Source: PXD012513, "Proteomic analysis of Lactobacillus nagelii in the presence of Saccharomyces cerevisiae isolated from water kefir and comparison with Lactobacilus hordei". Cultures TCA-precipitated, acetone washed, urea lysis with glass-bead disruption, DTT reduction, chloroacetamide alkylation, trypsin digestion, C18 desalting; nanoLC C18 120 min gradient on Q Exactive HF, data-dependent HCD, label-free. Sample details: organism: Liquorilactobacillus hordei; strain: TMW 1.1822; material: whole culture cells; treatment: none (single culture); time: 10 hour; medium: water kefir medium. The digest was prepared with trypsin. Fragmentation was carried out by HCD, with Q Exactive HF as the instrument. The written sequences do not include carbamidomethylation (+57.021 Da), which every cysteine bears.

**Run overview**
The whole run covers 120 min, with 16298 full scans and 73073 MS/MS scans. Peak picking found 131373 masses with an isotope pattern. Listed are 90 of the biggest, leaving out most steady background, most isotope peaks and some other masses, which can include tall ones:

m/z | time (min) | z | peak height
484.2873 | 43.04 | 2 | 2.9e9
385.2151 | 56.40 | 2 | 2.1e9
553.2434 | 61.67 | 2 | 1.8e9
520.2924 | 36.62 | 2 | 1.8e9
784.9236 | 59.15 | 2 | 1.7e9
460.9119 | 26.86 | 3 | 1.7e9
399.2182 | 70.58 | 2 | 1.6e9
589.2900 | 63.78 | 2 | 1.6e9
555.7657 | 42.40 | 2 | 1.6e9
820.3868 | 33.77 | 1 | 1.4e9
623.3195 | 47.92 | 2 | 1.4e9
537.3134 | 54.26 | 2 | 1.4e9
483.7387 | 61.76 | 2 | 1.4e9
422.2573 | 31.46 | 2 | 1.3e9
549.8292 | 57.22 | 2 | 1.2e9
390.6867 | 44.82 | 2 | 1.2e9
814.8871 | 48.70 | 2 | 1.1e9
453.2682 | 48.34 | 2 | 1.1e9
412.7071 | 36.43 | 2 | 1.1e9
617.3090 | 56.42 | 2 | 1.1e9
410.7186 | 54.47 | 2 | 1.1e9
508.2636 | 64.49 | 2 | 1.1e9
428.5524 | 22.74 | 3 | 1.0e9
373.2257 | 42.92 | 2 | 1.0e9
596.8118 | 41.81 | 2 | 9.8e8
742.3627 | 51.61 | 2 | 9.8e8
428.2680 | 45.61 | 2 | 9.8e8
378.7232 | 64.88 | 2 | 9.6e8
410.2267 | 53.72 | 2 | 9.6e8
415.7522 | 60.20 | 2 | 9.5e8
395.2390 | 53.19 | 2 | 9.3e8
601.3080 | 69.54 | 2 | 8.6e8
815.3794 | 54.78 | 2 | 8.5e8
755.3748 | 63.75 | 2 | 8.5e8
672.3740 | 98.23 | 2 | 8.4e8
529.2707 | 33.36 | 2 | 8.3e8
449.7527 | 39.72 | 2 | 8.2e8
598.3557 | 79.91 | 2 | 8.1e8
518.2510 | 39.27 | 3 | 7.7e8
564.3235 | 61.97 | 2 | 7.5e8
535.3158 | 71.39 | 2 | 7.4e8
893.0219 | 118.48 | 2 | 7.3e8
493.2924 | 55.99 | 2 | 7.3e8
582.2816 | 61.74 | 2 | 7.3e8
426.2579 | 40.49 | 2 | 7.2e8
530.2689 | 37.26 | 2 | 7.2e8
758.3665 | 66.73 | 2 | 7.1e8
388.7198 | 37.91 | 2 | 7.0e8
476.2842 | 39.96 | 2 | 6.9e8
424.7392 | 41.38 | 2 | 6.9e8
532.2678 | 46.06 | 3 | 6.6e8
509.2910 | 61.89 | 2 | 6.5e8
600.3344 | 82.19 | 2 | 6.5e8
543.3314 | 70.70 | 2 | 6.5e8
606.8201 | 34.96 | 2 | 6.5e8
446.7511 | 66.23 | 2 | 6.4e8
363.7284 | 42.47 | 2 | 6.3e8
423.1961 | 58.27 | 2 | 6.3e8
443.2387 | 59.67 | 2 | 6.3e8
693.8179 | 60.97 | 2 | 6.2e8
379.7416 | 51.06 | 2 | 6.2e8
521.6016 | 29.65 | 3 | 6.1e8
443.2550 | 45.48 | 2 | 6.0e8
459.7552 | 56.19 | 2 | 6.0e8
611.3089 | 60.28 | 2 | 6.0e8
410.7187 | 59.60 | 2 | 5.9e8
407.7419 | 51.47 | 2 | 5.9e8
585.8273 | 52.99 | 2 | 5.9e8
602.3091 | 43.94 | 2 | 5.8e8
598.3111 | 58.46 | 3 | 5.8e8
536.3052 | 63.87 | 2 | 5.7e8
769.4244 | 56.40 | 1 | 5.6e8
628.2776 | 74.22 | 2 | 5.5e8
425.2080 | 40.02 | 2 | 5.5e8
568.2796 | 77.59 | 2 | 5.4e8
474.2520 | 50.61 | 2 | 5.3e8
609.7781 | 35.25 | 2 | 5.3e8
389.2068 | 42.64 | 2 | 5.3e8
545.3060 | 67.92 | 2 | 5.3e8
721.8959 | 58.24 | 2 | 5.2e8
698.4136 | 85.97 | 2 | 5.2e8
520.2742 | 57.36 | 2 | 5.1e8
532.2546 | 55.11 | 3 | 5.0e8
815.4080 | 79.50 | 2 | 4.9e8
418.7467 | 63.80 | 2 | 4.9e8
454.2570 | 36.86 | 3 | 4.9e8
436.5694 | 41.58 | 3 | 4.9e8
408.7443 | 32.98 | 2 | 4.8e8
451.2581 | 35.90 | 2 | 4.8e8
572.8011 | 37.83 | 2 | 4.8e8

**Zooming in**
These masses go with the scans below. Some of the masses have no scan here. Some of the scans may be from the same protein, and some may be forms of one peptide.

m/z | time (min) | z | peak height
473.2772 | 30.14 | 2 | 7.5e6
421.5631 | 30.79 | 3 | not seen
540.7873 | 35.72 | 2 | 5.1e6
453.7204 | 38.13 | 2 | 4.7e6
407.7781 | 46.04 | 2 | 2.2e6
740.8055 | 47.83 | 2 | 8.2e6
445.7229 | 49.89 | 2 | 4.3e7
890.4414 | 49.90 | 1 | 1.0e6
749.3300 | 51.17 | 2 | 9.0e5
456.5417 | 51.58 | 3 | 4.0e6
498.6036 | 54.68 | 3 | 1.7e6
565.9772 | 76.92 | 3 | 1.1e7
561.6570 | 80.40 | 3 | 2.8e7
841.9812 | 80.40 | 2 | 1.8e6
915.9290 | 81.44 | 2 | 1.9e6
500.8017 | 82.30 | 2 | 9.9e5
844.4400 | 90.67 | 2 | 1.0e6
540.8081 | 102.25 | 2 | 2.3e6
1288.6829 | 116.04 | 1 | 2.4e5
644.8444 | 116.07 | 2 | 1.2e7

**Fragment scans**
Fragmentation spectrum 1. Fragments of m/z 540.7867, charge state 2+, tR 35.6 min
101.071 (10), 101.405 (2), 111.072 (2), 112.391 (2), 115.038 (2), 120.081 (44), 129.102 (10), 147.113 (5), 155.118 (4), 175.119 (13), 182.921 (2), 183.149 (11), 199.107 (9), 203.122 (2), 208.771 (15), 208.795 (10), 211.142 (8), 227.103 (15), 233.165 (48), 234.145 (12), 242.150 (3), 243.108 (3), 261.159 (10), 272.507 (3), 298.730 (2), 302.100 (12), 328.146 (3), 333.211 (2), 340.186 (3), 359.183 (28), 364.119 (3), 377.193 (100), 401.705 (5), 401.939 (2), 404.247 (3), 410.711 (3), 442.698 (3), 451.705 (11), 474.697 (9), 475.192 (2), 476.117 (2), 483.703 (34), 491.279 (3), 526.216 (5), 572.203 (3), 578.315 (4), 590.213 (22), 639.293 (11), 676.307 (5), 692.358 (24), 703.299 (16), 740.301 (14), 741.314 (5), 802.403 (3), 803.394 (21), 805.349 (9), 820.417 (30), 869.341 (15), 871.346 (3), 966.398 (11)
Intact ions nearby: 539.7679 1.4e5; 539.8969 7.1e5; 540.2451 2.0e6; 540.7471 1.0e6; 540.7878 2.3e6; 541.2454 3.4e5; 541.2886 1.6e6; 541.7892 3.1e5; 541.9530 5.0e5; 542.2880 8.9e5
Peptide: FLQNSSAVSK
Match probability: 99%
Peak identities: 147.11 -> y1, 234.15 -> y2, 333.21 -> y3, 404.25 -> y4, 491.28 -> y5, 578.32 -> y6, 692.36 -> y7, 820.42 -> y8, 410.71 -> y8++, 261.16 -> b2, 129.10 -> y1-H2O, 802.40 -> y8-H2O, 803.39 -> y8-NH3, 401.71 -> y8-H2O++, 233.17 -> a2, 101.07 -> immonium Q, 120.08 -> immonium F

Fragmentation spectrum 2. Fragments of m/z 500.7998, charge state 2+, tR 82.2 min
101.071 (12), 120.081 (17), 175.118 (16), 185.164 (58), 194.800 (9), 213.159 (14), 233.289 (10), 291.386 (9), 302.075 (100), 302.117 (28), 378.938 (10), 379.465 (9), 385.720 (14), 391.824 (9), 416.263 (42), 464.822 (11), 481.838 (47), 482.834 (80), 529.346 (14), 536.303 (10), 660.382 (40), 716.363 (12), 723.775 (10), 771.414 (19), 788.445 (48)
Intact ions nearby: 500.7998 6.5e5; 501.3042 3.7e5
Peptide: VLQMLGLAR
Match probability: 99%
Peak identities: 175.12 -> y1, 416.26 -> y4, 529.35 -> y5, 660.38 -> y6, 788.45 -> y7, 213.16 -> b2, 771.41 -> y7-NH3, 185.16 -> a2, 101.07 -> immonium Q

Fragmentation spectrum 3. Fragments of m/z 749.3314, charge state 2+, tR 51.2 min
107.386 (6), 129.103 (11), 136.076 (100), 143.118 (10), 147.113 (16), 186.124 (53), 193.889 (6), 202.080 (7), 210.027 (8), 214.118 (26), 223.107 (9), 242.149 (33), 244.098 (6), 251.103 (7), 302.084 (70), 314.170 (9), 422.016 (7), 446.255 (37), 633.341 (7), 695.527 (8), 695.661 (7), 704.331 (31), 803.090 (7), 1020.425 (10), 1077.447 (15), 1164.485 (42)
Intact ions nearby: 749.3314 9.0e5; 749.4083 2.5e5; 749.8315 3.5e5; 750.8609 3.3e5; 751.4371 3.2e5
Peptide: LGYSGSNDPEEMAK
Match probability: 90%
Peak identities: 147.11 -> y1, 704.33 -> y6, 1077.45 -> y10, 1164.49 -> y11, 1020.43 -> b10, 129.10 -> y1-H2O, 143.12 -> a2, 202.08 -> internal SN, 223.11 -> internal YS-CO, 251.10 -> internal YS, 136.08 -> immonium Y

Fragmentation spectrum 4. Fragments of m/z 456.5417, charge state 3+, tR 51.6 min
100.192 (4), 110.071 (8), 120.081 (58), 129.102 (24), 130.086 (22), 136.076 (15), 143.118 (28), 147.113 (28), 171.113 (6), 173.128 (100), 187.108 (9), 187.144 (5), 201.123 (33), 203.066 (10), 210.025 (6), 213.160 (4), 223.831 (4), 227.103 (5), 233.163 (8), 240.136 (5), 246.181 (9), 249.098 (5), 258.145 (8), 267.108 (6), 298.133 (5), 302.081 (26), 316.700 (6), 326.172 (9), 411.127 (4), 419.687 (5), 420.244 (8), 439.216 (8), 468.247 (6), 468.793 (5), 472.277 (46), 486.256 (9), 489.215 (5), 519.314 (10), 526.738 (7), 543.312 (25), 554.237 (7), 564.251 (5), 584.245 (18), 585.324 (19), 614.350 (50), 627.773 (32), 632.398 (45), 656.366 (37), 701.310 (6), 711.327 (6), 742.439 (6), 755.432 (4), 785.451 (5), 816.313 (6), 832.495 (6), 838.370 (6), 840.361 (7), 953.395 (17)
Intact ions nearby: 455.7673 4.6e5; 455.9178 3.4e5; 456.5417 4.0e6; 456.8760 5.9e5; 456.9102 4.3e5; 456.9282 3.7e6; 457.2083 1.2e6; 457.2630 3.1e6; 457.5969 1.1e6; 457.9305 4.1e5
Peptide: LSDVDHFDYEK
Match probability: 99%
Peak identities: 147.11 -> y1, 439.22 -> y3, 554.24 -> y4, 701.31 -> y5, 838.37 -> y6, 419.69 -> y6++, 953.40 -> y7, 526.74 -> y8++, 584.25 -> y9++, 627.77 -> y10++, 201.12 -> b2, 129.10 -> y1-H2O, 130.09 -> y1-NH3, 258.15 -> y2-H2O, 173.13 -> a2, 203.07 -> internal SD, 110.07 -> immonium H, 120.08 -> immonium F, 136.08 -> immonium Y
Probably co-isolated: KEEVVAVAAPEVK, charge 3, m/z 456.93; its peaks: 246.18 -> y2, 472.28 -> y4, 486.26 -> b4, 543.31 -> y5, 585.32 -> b5, 614.35 -> y6

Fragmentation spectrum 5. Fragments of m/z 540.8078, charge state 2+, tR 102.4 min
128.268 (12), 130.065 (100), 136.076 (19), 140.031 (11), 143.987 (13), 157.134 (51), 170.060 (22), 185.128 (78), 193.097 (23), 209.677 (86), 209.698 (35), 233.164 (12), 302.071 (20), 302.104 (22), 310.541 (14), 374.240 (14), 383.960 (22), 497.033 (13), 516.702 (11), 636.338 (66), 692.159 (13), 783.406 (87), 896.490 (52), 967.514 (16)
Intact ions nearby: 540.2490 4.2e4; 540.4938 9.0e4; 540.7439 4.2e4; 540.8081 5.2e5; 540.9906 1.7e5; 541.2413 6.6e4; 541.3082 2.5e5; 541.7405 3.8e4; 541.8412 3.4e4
Peptide: LALFFDNLK
Match probability: 99%
Peak identities: 374.24 -> y3, 636.34 -> y5, 783.41 -> y6, 896.49 -> y7, 967.51 -> y8, 185.13 -> b2, 157.13 -> a2

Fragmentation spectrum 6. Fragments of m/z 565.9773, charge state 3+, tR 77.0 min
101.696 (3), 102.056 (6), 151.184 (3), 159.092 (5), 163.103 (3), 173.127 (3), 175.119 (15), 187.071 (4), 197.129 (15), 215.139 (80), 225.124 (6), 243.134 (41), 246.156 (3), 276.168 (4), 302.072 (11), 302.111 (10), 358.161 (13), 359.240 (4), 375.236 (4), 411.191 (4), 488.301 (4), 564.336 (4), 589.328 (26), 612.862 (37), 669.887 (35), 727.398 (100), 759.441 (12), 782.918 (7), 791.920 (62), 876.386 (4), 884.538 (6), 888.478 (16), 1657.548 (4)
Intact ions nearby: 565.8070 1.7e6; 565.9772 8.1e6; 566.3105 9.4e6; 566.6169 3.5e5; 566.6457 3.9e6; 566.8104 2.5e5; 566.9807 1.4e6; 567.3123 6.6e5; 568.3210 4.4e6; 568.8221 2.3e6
Peptide: IEDNPSRPIWLVTR
Match probability: 99%
Peak identities: 175.12 -> y1, 276.17 -> y2, 375.24 -> y3, 884.54 -> y7, 564.34 -> y9++, 612.86 -> y10++, 669.89 -> y11++, 727.40 -> y12++, 791.92 -> y13++, 243.13 -> b2, 358.16 -> b3, 782.92 -> y13-H2O++, 225.12 -> b2-H2O, 215.14 -> a2, 102.06 -> immonium E, 159.09 -> immonium W

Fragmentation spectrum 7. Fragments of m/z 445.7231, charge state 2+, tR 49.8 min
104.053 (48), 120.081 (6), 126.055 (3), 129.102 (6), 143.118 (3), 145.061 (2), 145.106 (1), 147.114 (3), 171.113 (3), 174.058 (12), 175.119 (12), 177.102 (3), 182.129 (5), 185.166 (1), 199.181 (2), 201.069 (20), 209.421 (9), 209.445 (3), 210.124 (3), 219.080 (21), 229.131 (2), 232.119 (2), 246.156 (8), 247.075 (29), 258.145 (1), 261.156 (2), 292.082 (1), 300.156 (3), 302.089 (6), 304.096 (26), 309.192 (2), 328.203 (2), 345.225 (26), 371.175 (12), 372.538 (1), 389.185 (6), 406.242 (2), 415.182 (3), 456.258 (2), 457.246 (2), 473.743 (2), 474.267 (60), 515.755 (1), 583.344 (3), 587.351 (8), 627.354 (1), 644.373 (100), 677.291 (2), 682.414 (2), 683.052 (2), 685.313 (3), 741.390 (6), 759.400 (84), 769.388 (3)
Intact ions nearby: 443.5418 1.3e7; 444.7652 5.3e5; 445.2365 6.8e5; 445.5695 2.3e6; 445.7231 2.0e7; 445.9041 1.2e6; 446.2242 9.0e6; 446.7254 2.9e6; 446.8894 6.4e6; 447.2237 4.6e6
Peptide: MDGLEVAR
Match probability: 99%
Peak identities: 175.12 -> y1, 246.16 -> y2, 345.23 -> y3, 474.27 -> y4, 587.35 -> y5, 644.37 -> y6, 759.40 -> y7, 247.08 -> b2, 304.10 -> b3, 229.13 -> y2-NH3, 456.26 -> y4-H2O, 741.39 -> y7-H2O, 219.08 -> a2, 143.12 -> internal GL-CO, 171.11 -> internal GL, 300.16 -> internal GLE, 415.18 -> internal DGLE, 104.05 -> immonium M

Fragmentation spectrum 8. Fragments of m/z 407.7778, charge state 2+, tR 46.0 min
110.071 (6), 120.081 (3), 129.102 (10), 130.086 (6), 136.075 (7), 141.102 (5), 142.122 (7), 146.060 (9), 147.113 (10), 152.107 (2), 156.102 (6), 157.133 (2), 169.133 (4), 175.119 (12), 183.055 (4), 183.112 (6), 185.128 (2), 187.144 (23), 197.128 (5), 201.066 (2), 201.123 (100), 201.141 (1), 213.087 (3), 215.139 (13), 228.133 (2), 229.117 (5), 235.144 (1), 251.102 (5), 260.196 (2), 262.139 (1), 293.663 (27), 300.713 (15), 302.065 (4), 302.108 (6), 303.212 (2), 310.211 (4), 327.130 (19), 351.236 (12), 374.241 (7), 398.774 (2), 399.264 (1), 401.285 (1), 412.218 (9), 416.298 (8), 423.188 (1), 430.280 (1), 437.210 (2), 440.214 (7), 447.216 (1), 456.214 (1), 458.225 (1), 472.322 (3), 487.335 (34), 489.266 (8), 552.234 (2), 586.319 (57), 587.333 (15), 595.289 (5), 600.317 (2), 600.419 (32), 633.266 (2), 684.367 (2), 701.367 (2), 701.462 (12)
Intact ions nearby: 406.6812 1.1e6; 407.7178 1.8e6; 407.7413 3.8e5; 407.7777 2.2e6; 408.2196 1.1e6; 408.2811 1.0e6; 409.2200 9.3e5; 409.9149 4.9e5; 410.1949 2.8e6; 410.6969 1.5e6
Peptide: LTIAIKR
Match probability: 50%
Alternative assignments: ITLAIKR, 50%
Mass alone cannot separate the I and L versions.
Peak identities under the best match: 175.12 -> y1, 303.21 -> y2, 416.30 -> y3, 487.34 -> y4, 600.42 -> y5, 300.71 -> y5++, 701.46 -> y6, 351.24 -> y6++, 215.14 -> b2, 399.26 -> b4, 197.13 -> b2-H2O, 310.21 -> b3-H2O, 187.14 -> a2, 398.77 -> precursor-H2O++

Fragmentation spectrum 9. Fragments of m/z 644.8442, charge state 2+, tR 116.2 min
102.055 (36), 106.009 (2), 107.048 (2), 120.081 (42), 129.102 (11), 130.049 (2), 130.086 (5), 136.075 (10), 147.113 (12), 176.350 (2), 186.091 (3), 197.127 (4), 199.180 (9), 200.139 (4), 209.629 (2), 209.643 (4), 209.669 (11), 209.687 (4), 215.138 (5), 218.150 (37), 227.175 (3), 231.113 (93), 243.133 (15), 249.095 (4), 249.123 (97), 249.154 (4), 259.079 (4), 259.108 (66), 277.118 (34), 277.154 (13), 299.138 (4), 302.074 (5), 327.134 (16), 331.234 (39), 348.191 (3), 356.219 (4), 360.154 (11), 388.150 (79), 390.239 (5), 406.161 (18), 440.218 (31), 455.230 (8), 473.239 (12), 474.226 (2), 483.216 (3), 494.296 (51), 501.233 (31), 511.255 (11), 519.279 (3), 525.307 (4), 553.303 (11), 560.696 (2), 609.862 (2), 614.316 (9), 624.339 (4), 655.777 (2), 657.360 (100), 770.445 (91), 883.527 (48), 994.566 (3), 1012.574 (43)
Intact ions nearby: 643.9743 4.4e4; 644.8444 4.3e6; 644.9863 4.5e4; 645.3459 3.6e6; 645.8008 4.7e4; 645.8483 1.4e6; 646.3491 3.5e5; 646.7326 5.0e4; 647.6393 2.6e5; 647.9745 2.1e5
Peptide: EFELLYYLAK
Match probability: 99%
Peak identities: 147.11 -> y1, 218.15 -> y2, 331.23 -> y3, 494.30 -> y4, 657.36 -> y5, 770.45 -> y6, 883.53 -> y7, 1012.57 -> y8, 277.12 -> b2, 406.16 -> b3, 129.10 -> y1-H2O, 130.09 -> y1-NH3, 200.14 -> y2-H2O, 994.57 -> y8-H2O, 259.11 -> b2-H2O, 388.15 -> b3-H2O, 501.23 -> b4-H2O, 614.32 -> b5-H2O, 102.06 -> a1, 249.12 -> a2, 199.18 -> internal LL-CO, 215.14 -> internal EL-CO, 227.18 -> internal LL, 243.13 -> internal EL, 277.15 -> internal LY, 299.14 -> internal YY-CO, 327.13 -> internal YY, 348.19 -> internal YLA, 356.22 -> internal ELL, 390.24 -> internal LLY, 440.22 -> internal LYY, 511.26 -> internal YYLA, 519.28 -> internal ELLY, 553.30 -> internal LLYY, 120.08 -> immonium F, 136.08 -> immonium Y

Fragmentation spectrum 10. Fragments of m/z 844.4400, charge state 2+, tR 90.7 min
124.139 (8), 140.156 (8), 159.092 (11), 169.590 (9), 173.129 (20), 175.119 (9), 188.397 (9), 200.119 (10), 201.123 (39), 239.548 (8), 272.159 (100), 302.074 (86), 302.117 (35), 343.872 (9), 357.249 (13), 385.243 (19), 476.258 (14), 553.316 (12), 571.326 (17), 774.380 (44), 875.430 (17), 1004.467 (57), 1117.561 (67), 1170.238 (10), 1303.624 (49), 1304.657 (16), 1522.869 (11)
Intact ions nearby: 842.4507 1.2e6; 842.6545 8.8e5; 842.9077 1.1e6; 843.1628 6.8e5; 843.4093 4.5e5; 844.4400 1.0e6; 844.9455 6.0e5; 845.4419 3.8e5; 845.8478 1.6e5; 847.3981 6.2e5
Peptide: TVALWIETPSNPTMK
Match probability: 99%
Peak identities: 476.26 -> y4, 774.38 -> y7, 875.43 -> y8, 1004.47 -> y9, 1117.56 -> y10, 1303.62 -> y11, 201.12 -> b2, 272.16 -> b3, 385.24 -> b4, 571.33 -> b5, 553.32 -> b5-H2O, 173.13 -> a2, 357.25 -> a4, 159.09 -> immonium W

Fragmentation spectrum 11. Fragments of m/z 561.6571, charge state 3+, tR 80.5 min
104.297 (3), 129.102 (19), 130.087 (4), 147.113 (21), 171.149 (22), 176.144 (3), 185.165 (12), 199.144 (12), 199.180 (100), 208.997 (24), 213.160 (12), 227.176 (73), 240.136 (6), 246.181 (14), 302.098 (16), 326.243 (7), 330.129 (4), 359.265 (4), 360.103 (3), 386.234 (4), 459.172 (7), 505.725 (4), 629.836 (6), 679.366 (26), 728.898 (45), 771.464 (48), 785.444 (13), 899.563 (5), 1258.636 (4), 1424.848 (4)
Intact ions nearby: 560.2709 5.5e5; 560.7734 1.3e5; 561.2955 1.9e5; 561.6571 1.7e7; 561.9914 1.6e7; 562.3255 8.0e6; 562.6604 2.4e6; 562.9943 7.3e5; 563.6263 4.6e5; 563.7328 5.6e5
Peptide: ILVVDDEKPISDIVK
Match probability: 99%
Peak identities: 147.11 -> y1, 246.18 -> y2, 359.27 -> y3, 771.46 -> y7, 386.23 -> y7++, 899.56 -> y8, 1258.64 -> y11, 629.84 -> y11++, 679.37 -> y12++, 728.90 -> y13++, 785.44 -> y14++, 227.18 -> b2, 326.24 -> b3, 129.10 -> y1-H2O, 130.09 -> y1-NH3, 199.18 -> a2, 171.15 -> internal VV-CO, 185.17 -> internal LV-CO, 199.14 -> internal VV, 213.16 -> internal LV, 330.13 -> internal VDD, 360.10 -> internal DDE, 459.17 -> internal VDDE

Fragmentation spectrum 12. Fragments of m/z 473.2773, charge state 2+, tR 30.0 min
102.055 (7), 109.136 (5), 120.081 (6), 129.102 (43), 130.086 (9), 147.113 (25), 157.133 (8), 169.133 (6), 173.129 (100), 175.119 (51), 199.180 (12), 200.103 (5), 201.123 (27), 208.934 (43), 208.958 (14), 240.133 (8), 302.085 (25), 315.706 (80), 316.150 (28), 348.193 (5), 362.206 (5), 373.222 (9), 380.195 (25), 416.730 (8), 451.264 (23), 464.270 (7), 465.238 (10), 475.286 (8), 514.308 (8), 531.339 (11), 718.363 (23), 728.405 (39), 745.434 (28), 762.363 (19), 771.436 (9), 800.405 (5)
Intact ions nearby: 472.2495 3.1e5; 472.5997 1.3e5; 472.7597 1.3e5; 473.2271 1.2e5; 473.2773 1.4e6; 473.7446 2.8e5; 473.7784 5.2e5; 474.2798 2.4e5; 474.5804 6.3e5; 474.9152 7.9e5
Peptide: TVDVTVRR
Match probability: 98%
Peak identities: 175.12 -> y1, 531.34 -> y4, 315.71 -> y5++, 745.43 -> y6, 373.22 -> y6++, 201.12 -> b2, 316.15 -> b3, 771.44 -> b7, 514.31 -> y4-NH3, 728.41 -> y6-NH3, 173.13 -> a2, 464.27 -> precursor-H2O++

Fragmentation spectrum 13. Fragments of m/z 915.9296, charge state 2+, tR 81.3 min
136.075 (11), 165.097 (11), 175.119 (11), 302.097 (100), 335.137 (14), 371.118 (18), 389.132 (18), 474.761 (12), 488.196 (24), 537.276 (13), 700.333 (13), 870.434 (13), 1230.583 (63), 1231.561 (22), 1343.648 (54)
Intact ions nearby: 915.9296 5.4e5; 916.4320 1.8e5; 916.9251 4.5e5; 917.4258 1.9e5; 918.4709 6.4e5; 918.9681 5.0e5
Peptide: SGDEVISTNDLYGGTFR
Match probability: 90%
Peak identities: 175.12 -> y1, 537.28 -> y5, 700.33 -> y6, 1230.58 -> y11, 1343.65 -> y12, 389.13 -> b4, 488.20 -> b5, 371.12 -> b4-H2O, 302.10 -> internal GDE, 136.08 -> immonium Y

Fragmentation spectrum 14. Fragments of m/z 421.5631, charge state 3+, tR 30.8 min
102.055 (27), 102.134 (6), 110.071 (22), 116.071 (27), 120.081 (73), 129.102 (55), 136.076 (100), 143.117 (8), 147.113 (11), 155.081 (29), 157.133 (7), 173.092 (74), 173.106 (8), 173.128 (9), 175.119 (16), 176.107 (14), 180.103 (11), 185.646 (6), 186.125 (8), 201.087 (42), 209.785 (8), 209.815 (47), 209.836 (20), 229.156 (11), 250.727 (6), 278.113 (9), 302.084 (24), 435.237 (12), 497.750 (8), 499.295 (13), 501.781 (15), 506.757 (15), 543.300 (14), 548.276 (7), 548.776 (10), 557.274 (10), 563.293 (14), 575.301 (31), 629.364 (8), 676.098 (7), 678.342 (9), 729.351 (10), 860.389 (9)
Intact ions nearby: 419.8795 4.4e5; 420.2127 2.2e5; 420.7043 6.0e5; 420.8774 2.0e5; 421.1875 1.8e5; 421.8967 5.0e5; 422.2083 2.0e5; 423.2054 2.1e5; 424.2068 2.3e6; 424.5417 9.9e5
Peptide: unidentified

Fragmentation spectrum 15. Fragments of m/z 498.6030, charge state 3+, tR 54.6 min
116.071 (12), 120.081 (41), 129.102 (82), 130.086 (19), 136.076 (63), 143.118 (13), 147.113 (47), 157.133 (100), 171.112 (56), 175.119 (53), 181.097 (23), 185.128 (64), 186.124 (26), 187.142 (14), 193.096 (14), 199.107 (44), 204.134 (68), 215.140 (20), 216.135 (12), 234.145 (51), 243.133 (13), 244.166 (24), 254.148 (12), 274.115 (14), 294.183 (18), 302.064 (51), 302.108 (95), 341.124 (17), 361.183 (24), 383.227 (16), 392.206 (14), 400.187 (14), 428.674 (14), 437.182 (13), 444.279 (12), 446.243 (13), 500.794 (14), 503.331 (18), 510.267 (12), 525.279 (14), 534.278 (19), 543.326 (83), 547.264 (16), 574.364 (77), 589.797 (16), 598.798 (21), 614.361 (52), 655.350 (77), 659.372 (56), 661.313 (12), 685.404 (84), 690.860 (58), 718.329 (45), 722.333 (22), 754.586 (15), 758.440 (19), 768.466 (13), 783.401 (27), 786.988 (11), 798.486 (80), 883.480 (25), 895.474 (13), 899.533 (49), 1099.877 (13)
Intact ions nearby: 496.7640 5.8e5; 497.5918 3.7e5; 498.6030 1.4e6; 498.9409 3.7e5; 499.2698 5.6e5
Peptide: IALEGDHVGSAPLSK
Match probability: 99%
Peak identities: 147.11 -> y1, 234.15 -> y2, 444.28 -> y4, 659.37 -> y7, 758.44 -> y8, 534.28 -> y11++, 598.80 -> y12++, 690.86 -> y14++, 185.13 -> b2, 129.10 -> y1-H2O, 130.09 -> y1-NH3, 216.14 -> y2-H2O, 589.80 -> y12-H2O++, 157.13 -> a2

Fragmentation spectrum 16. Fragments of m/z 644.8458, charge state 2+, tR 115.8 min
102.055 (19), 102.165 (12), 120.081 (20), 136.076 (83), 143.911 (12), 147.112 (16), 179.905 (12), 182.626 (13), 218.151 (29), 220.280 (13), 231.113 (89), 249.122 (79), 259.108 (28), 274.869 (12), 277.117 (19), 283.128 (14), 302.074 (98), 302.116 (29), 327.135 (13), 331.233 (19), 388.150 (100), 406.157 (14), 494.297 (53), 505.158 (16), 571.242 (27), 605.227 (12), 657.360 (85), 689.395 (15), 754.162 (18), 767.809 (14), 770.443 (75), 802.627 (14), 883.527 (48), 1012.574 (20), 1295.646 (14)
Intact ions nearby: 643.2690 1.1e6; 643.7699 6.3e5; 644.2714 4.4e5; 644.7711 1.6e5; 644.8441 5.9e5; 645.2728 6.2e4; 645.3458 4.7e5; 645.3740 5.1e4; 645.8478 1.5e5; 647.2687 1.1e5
The same precursor as scan 9 and at about the same time. Shared peaks include scan 9's y1, y2, y3, y4, y5, y6, y7 and y8.
Peptide: EFELLYYLAK
Match probability: 99%
Peak identities: 147.11 -> y1, 218.15 -> y2, 331.23 -> y3, 494.30 -> y4, 657.36 -> y5, 770.44 -> y6, 883.53 -> y7, 1012.57 -> y8, 277.12 -> b2, 406.16 -> b3, 259.11 -> b2-H2O, 388.15 -> b3-H2O, 102.06 -> a1, 249.12 -> a2, 327.14 -> internal YY, 120.08 -> immonium F, 136.08 -> immonium Y

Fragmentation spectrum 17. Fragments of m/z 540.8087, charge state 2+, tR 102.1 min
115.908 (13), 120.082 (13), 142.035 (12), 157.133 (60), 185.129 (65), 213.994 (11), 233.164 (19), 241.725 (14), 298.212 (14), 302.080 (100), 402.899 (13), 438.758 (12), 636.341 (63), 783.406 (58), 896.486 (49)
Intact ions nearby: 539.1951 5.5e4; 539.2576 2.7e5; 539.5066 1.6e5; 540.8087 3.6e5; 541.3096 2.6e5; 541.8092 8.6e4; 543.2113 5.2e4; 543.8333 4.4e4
The same precursor as scan 5 and at about the same time. Shared peaks include scan 5's b2, y5, y6 and y7.
Peptide: LALFFDNLK
Match probability: 90%
Peak identities: 636.34 -> y5, 783.41 -> y6, 896.49 -> y7, 185.13 -> b2, 298.21 -> b3, 157.13 -> a2, 120.08 -> immonium F

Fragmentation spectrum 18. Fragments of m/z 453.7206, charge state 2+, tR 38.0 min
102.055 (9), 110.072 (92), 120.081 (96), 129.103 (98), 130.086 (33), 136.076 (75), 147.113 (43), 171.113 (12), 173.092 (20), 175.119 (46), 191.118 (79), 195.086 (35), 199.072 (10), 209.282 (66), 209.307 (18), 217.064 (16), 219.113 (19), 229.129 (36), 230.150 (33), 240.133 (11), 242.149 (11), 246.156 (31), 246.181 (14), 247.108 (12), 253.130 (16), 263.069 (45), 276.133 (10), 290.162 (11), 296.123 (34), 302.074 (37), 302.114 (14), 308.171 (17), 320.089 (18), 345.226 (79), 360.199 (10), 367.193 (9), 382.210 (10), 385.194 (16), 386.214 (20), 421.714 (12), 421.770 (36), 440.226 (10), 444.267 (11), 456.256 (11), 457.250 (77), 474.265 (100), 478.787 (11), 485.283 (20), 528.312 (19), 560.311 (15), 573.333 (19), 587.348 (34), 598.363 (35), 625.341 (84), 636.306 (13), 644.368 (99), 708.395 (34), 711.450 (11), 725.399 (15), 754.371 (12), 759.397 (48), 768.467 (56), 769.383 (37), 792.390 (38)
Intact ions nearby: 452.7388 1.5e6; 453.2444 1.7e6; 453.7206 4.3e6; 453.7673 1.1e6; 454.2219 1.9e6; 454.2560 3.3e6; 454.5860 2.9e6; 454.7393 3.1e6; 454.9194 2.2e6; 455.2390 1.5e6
Relative to scan 7, this peptide measures about 16.00 Da heavier. Recurring here: that scan's y1, y2, y3, y4, y5, y6 and y7. Moved by the same mass: that scan's b2 to 263.07, b3 to 320.09.
Peptide: M(+15.99)DGLEVAR
Match probability: 99%
Peak identities: 175.12 -> y1, 246.16 -> y2, 345.23 -> y3, 474.27 -> y4, 587.35 -> y5, 644.37 -> y6, 759.40 -> y7, 263.07 -> b2, 320.09 -> b3, 229.13 -> y2-NH3, 456.26 -> y4-H2O, 199.07 -> b2-CH4SO, 102.06 -> immonium E

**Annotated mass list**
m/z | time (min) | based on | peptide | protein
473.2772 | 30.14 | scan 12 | TVDVTVRR | Transcriptional regulatory protein WalR (A0A3Q8C8B2)
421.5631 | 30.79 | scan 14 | unknown | -
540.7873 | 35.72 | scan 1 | FLQNSSAVSK | Cystathionine gamma-synthase (A0A3Q8C962)
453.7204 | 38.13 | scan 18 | M(+15.99)DGLEVAR | Transcriptional regulatory protein WalR (A0A3Q8C8B2)
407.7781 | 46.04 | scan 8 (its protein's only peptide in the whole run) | LTIAIKR (I or L uncertain) | rpsR (rests on one peptide)
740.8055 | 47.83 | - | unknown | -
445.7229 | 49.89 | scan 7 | MDGLEVAR | Transcriptional regulatory protein WalR (A0A3Q8C8B2)
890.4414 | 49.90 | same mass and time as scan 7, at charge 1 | MDGLEVAR | Transcriptional regulatory protein WalR (A0A3Q8C8B2)
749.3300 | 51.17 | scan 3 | LGYSGSNDPEEMAK | Iron-sulfur cluster-binding protein (A0A3Q8CWU1)
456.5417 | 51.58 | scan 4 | LSDVDHFDYEK | Cystathionine gamma-synthase (A0A3Q8C962)
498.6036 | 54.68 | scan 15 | IALEGDHVGSAPLSK | Iron-sulfur cluster-binding protein (A0A3Q8CWU1)
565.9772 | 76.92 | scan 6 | IEDNPSRPIWLVTR | Transcriptional regulatory protein WalR (A0A3Q8C8B2)
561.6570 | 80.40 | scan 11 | ILVVDDEKPISDIVK | Transcriptional regulatory protein WalR (A0A3Q8C8B2)
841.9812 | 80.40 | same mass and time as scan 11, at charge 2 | ILVVDDEKPISDIVK | Transcriptional regulatory protein WalR (A0A3Q8C8B2)
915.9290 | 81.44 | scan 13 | SGDEVISTNDLYGGTFR | Cystathionine gamma-synthase (A0A3Q8C962)
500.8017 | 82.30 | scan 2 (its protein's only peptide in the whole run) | VLQMLGLAR | Ribosomal protein eL8/eL30/eS12/Gadd45 domain-containing protein (A0A3S6QPP7) (rests on one peptide)
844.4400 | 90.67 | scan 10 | TVALWIETPSNPTMK | Cystathionine gamma-synthase (A0A3Q8C962)
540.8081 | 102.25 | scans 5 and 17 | LALFFDNLK | Cystathionine gamma-synthase (A0A3Q8C962)
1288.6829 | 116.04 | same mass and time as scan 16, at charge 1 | EFELLYYLAK | Transcriptional regulatory protein WalR (A0A3Q8C8B2)
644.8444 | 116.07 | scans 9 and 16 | EFELLYYLAK | Transcriptional regulatory protein WalR (A0A3Q8C8B2)

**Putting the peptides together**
- Scans 1, 4, 5, 10, 13 and 17: 5 peptides of Cystathionine gamma-synthase (BSQ49_03920, A0A3Q8C962, Liquorilactobacillus hordei). These scans cover residues 42-52, 99-115, 147-161, 276-285 and 305-313 of its 375 residues.
- Scans 3 and 15: 2 peptides of Iron-sulfur cluster-binding protein (BSQ49_00495, A0A3Q8CWU1, Liquorilactobacillus hordei). These scans cover residues 174-187 and 419-433 of its 492 residues.
- Scans 6, 7, 9, 11, 12, 16 and 18: 5 peptides of Transcriptional regulatory protein WalR (BSQ49_00155, A0A3Q8C8B2, Liquorilactobacillus hordei). These scans cover residues 4-18, 58-65, 163-172, 198-205 and 210-223 of its 236 residues.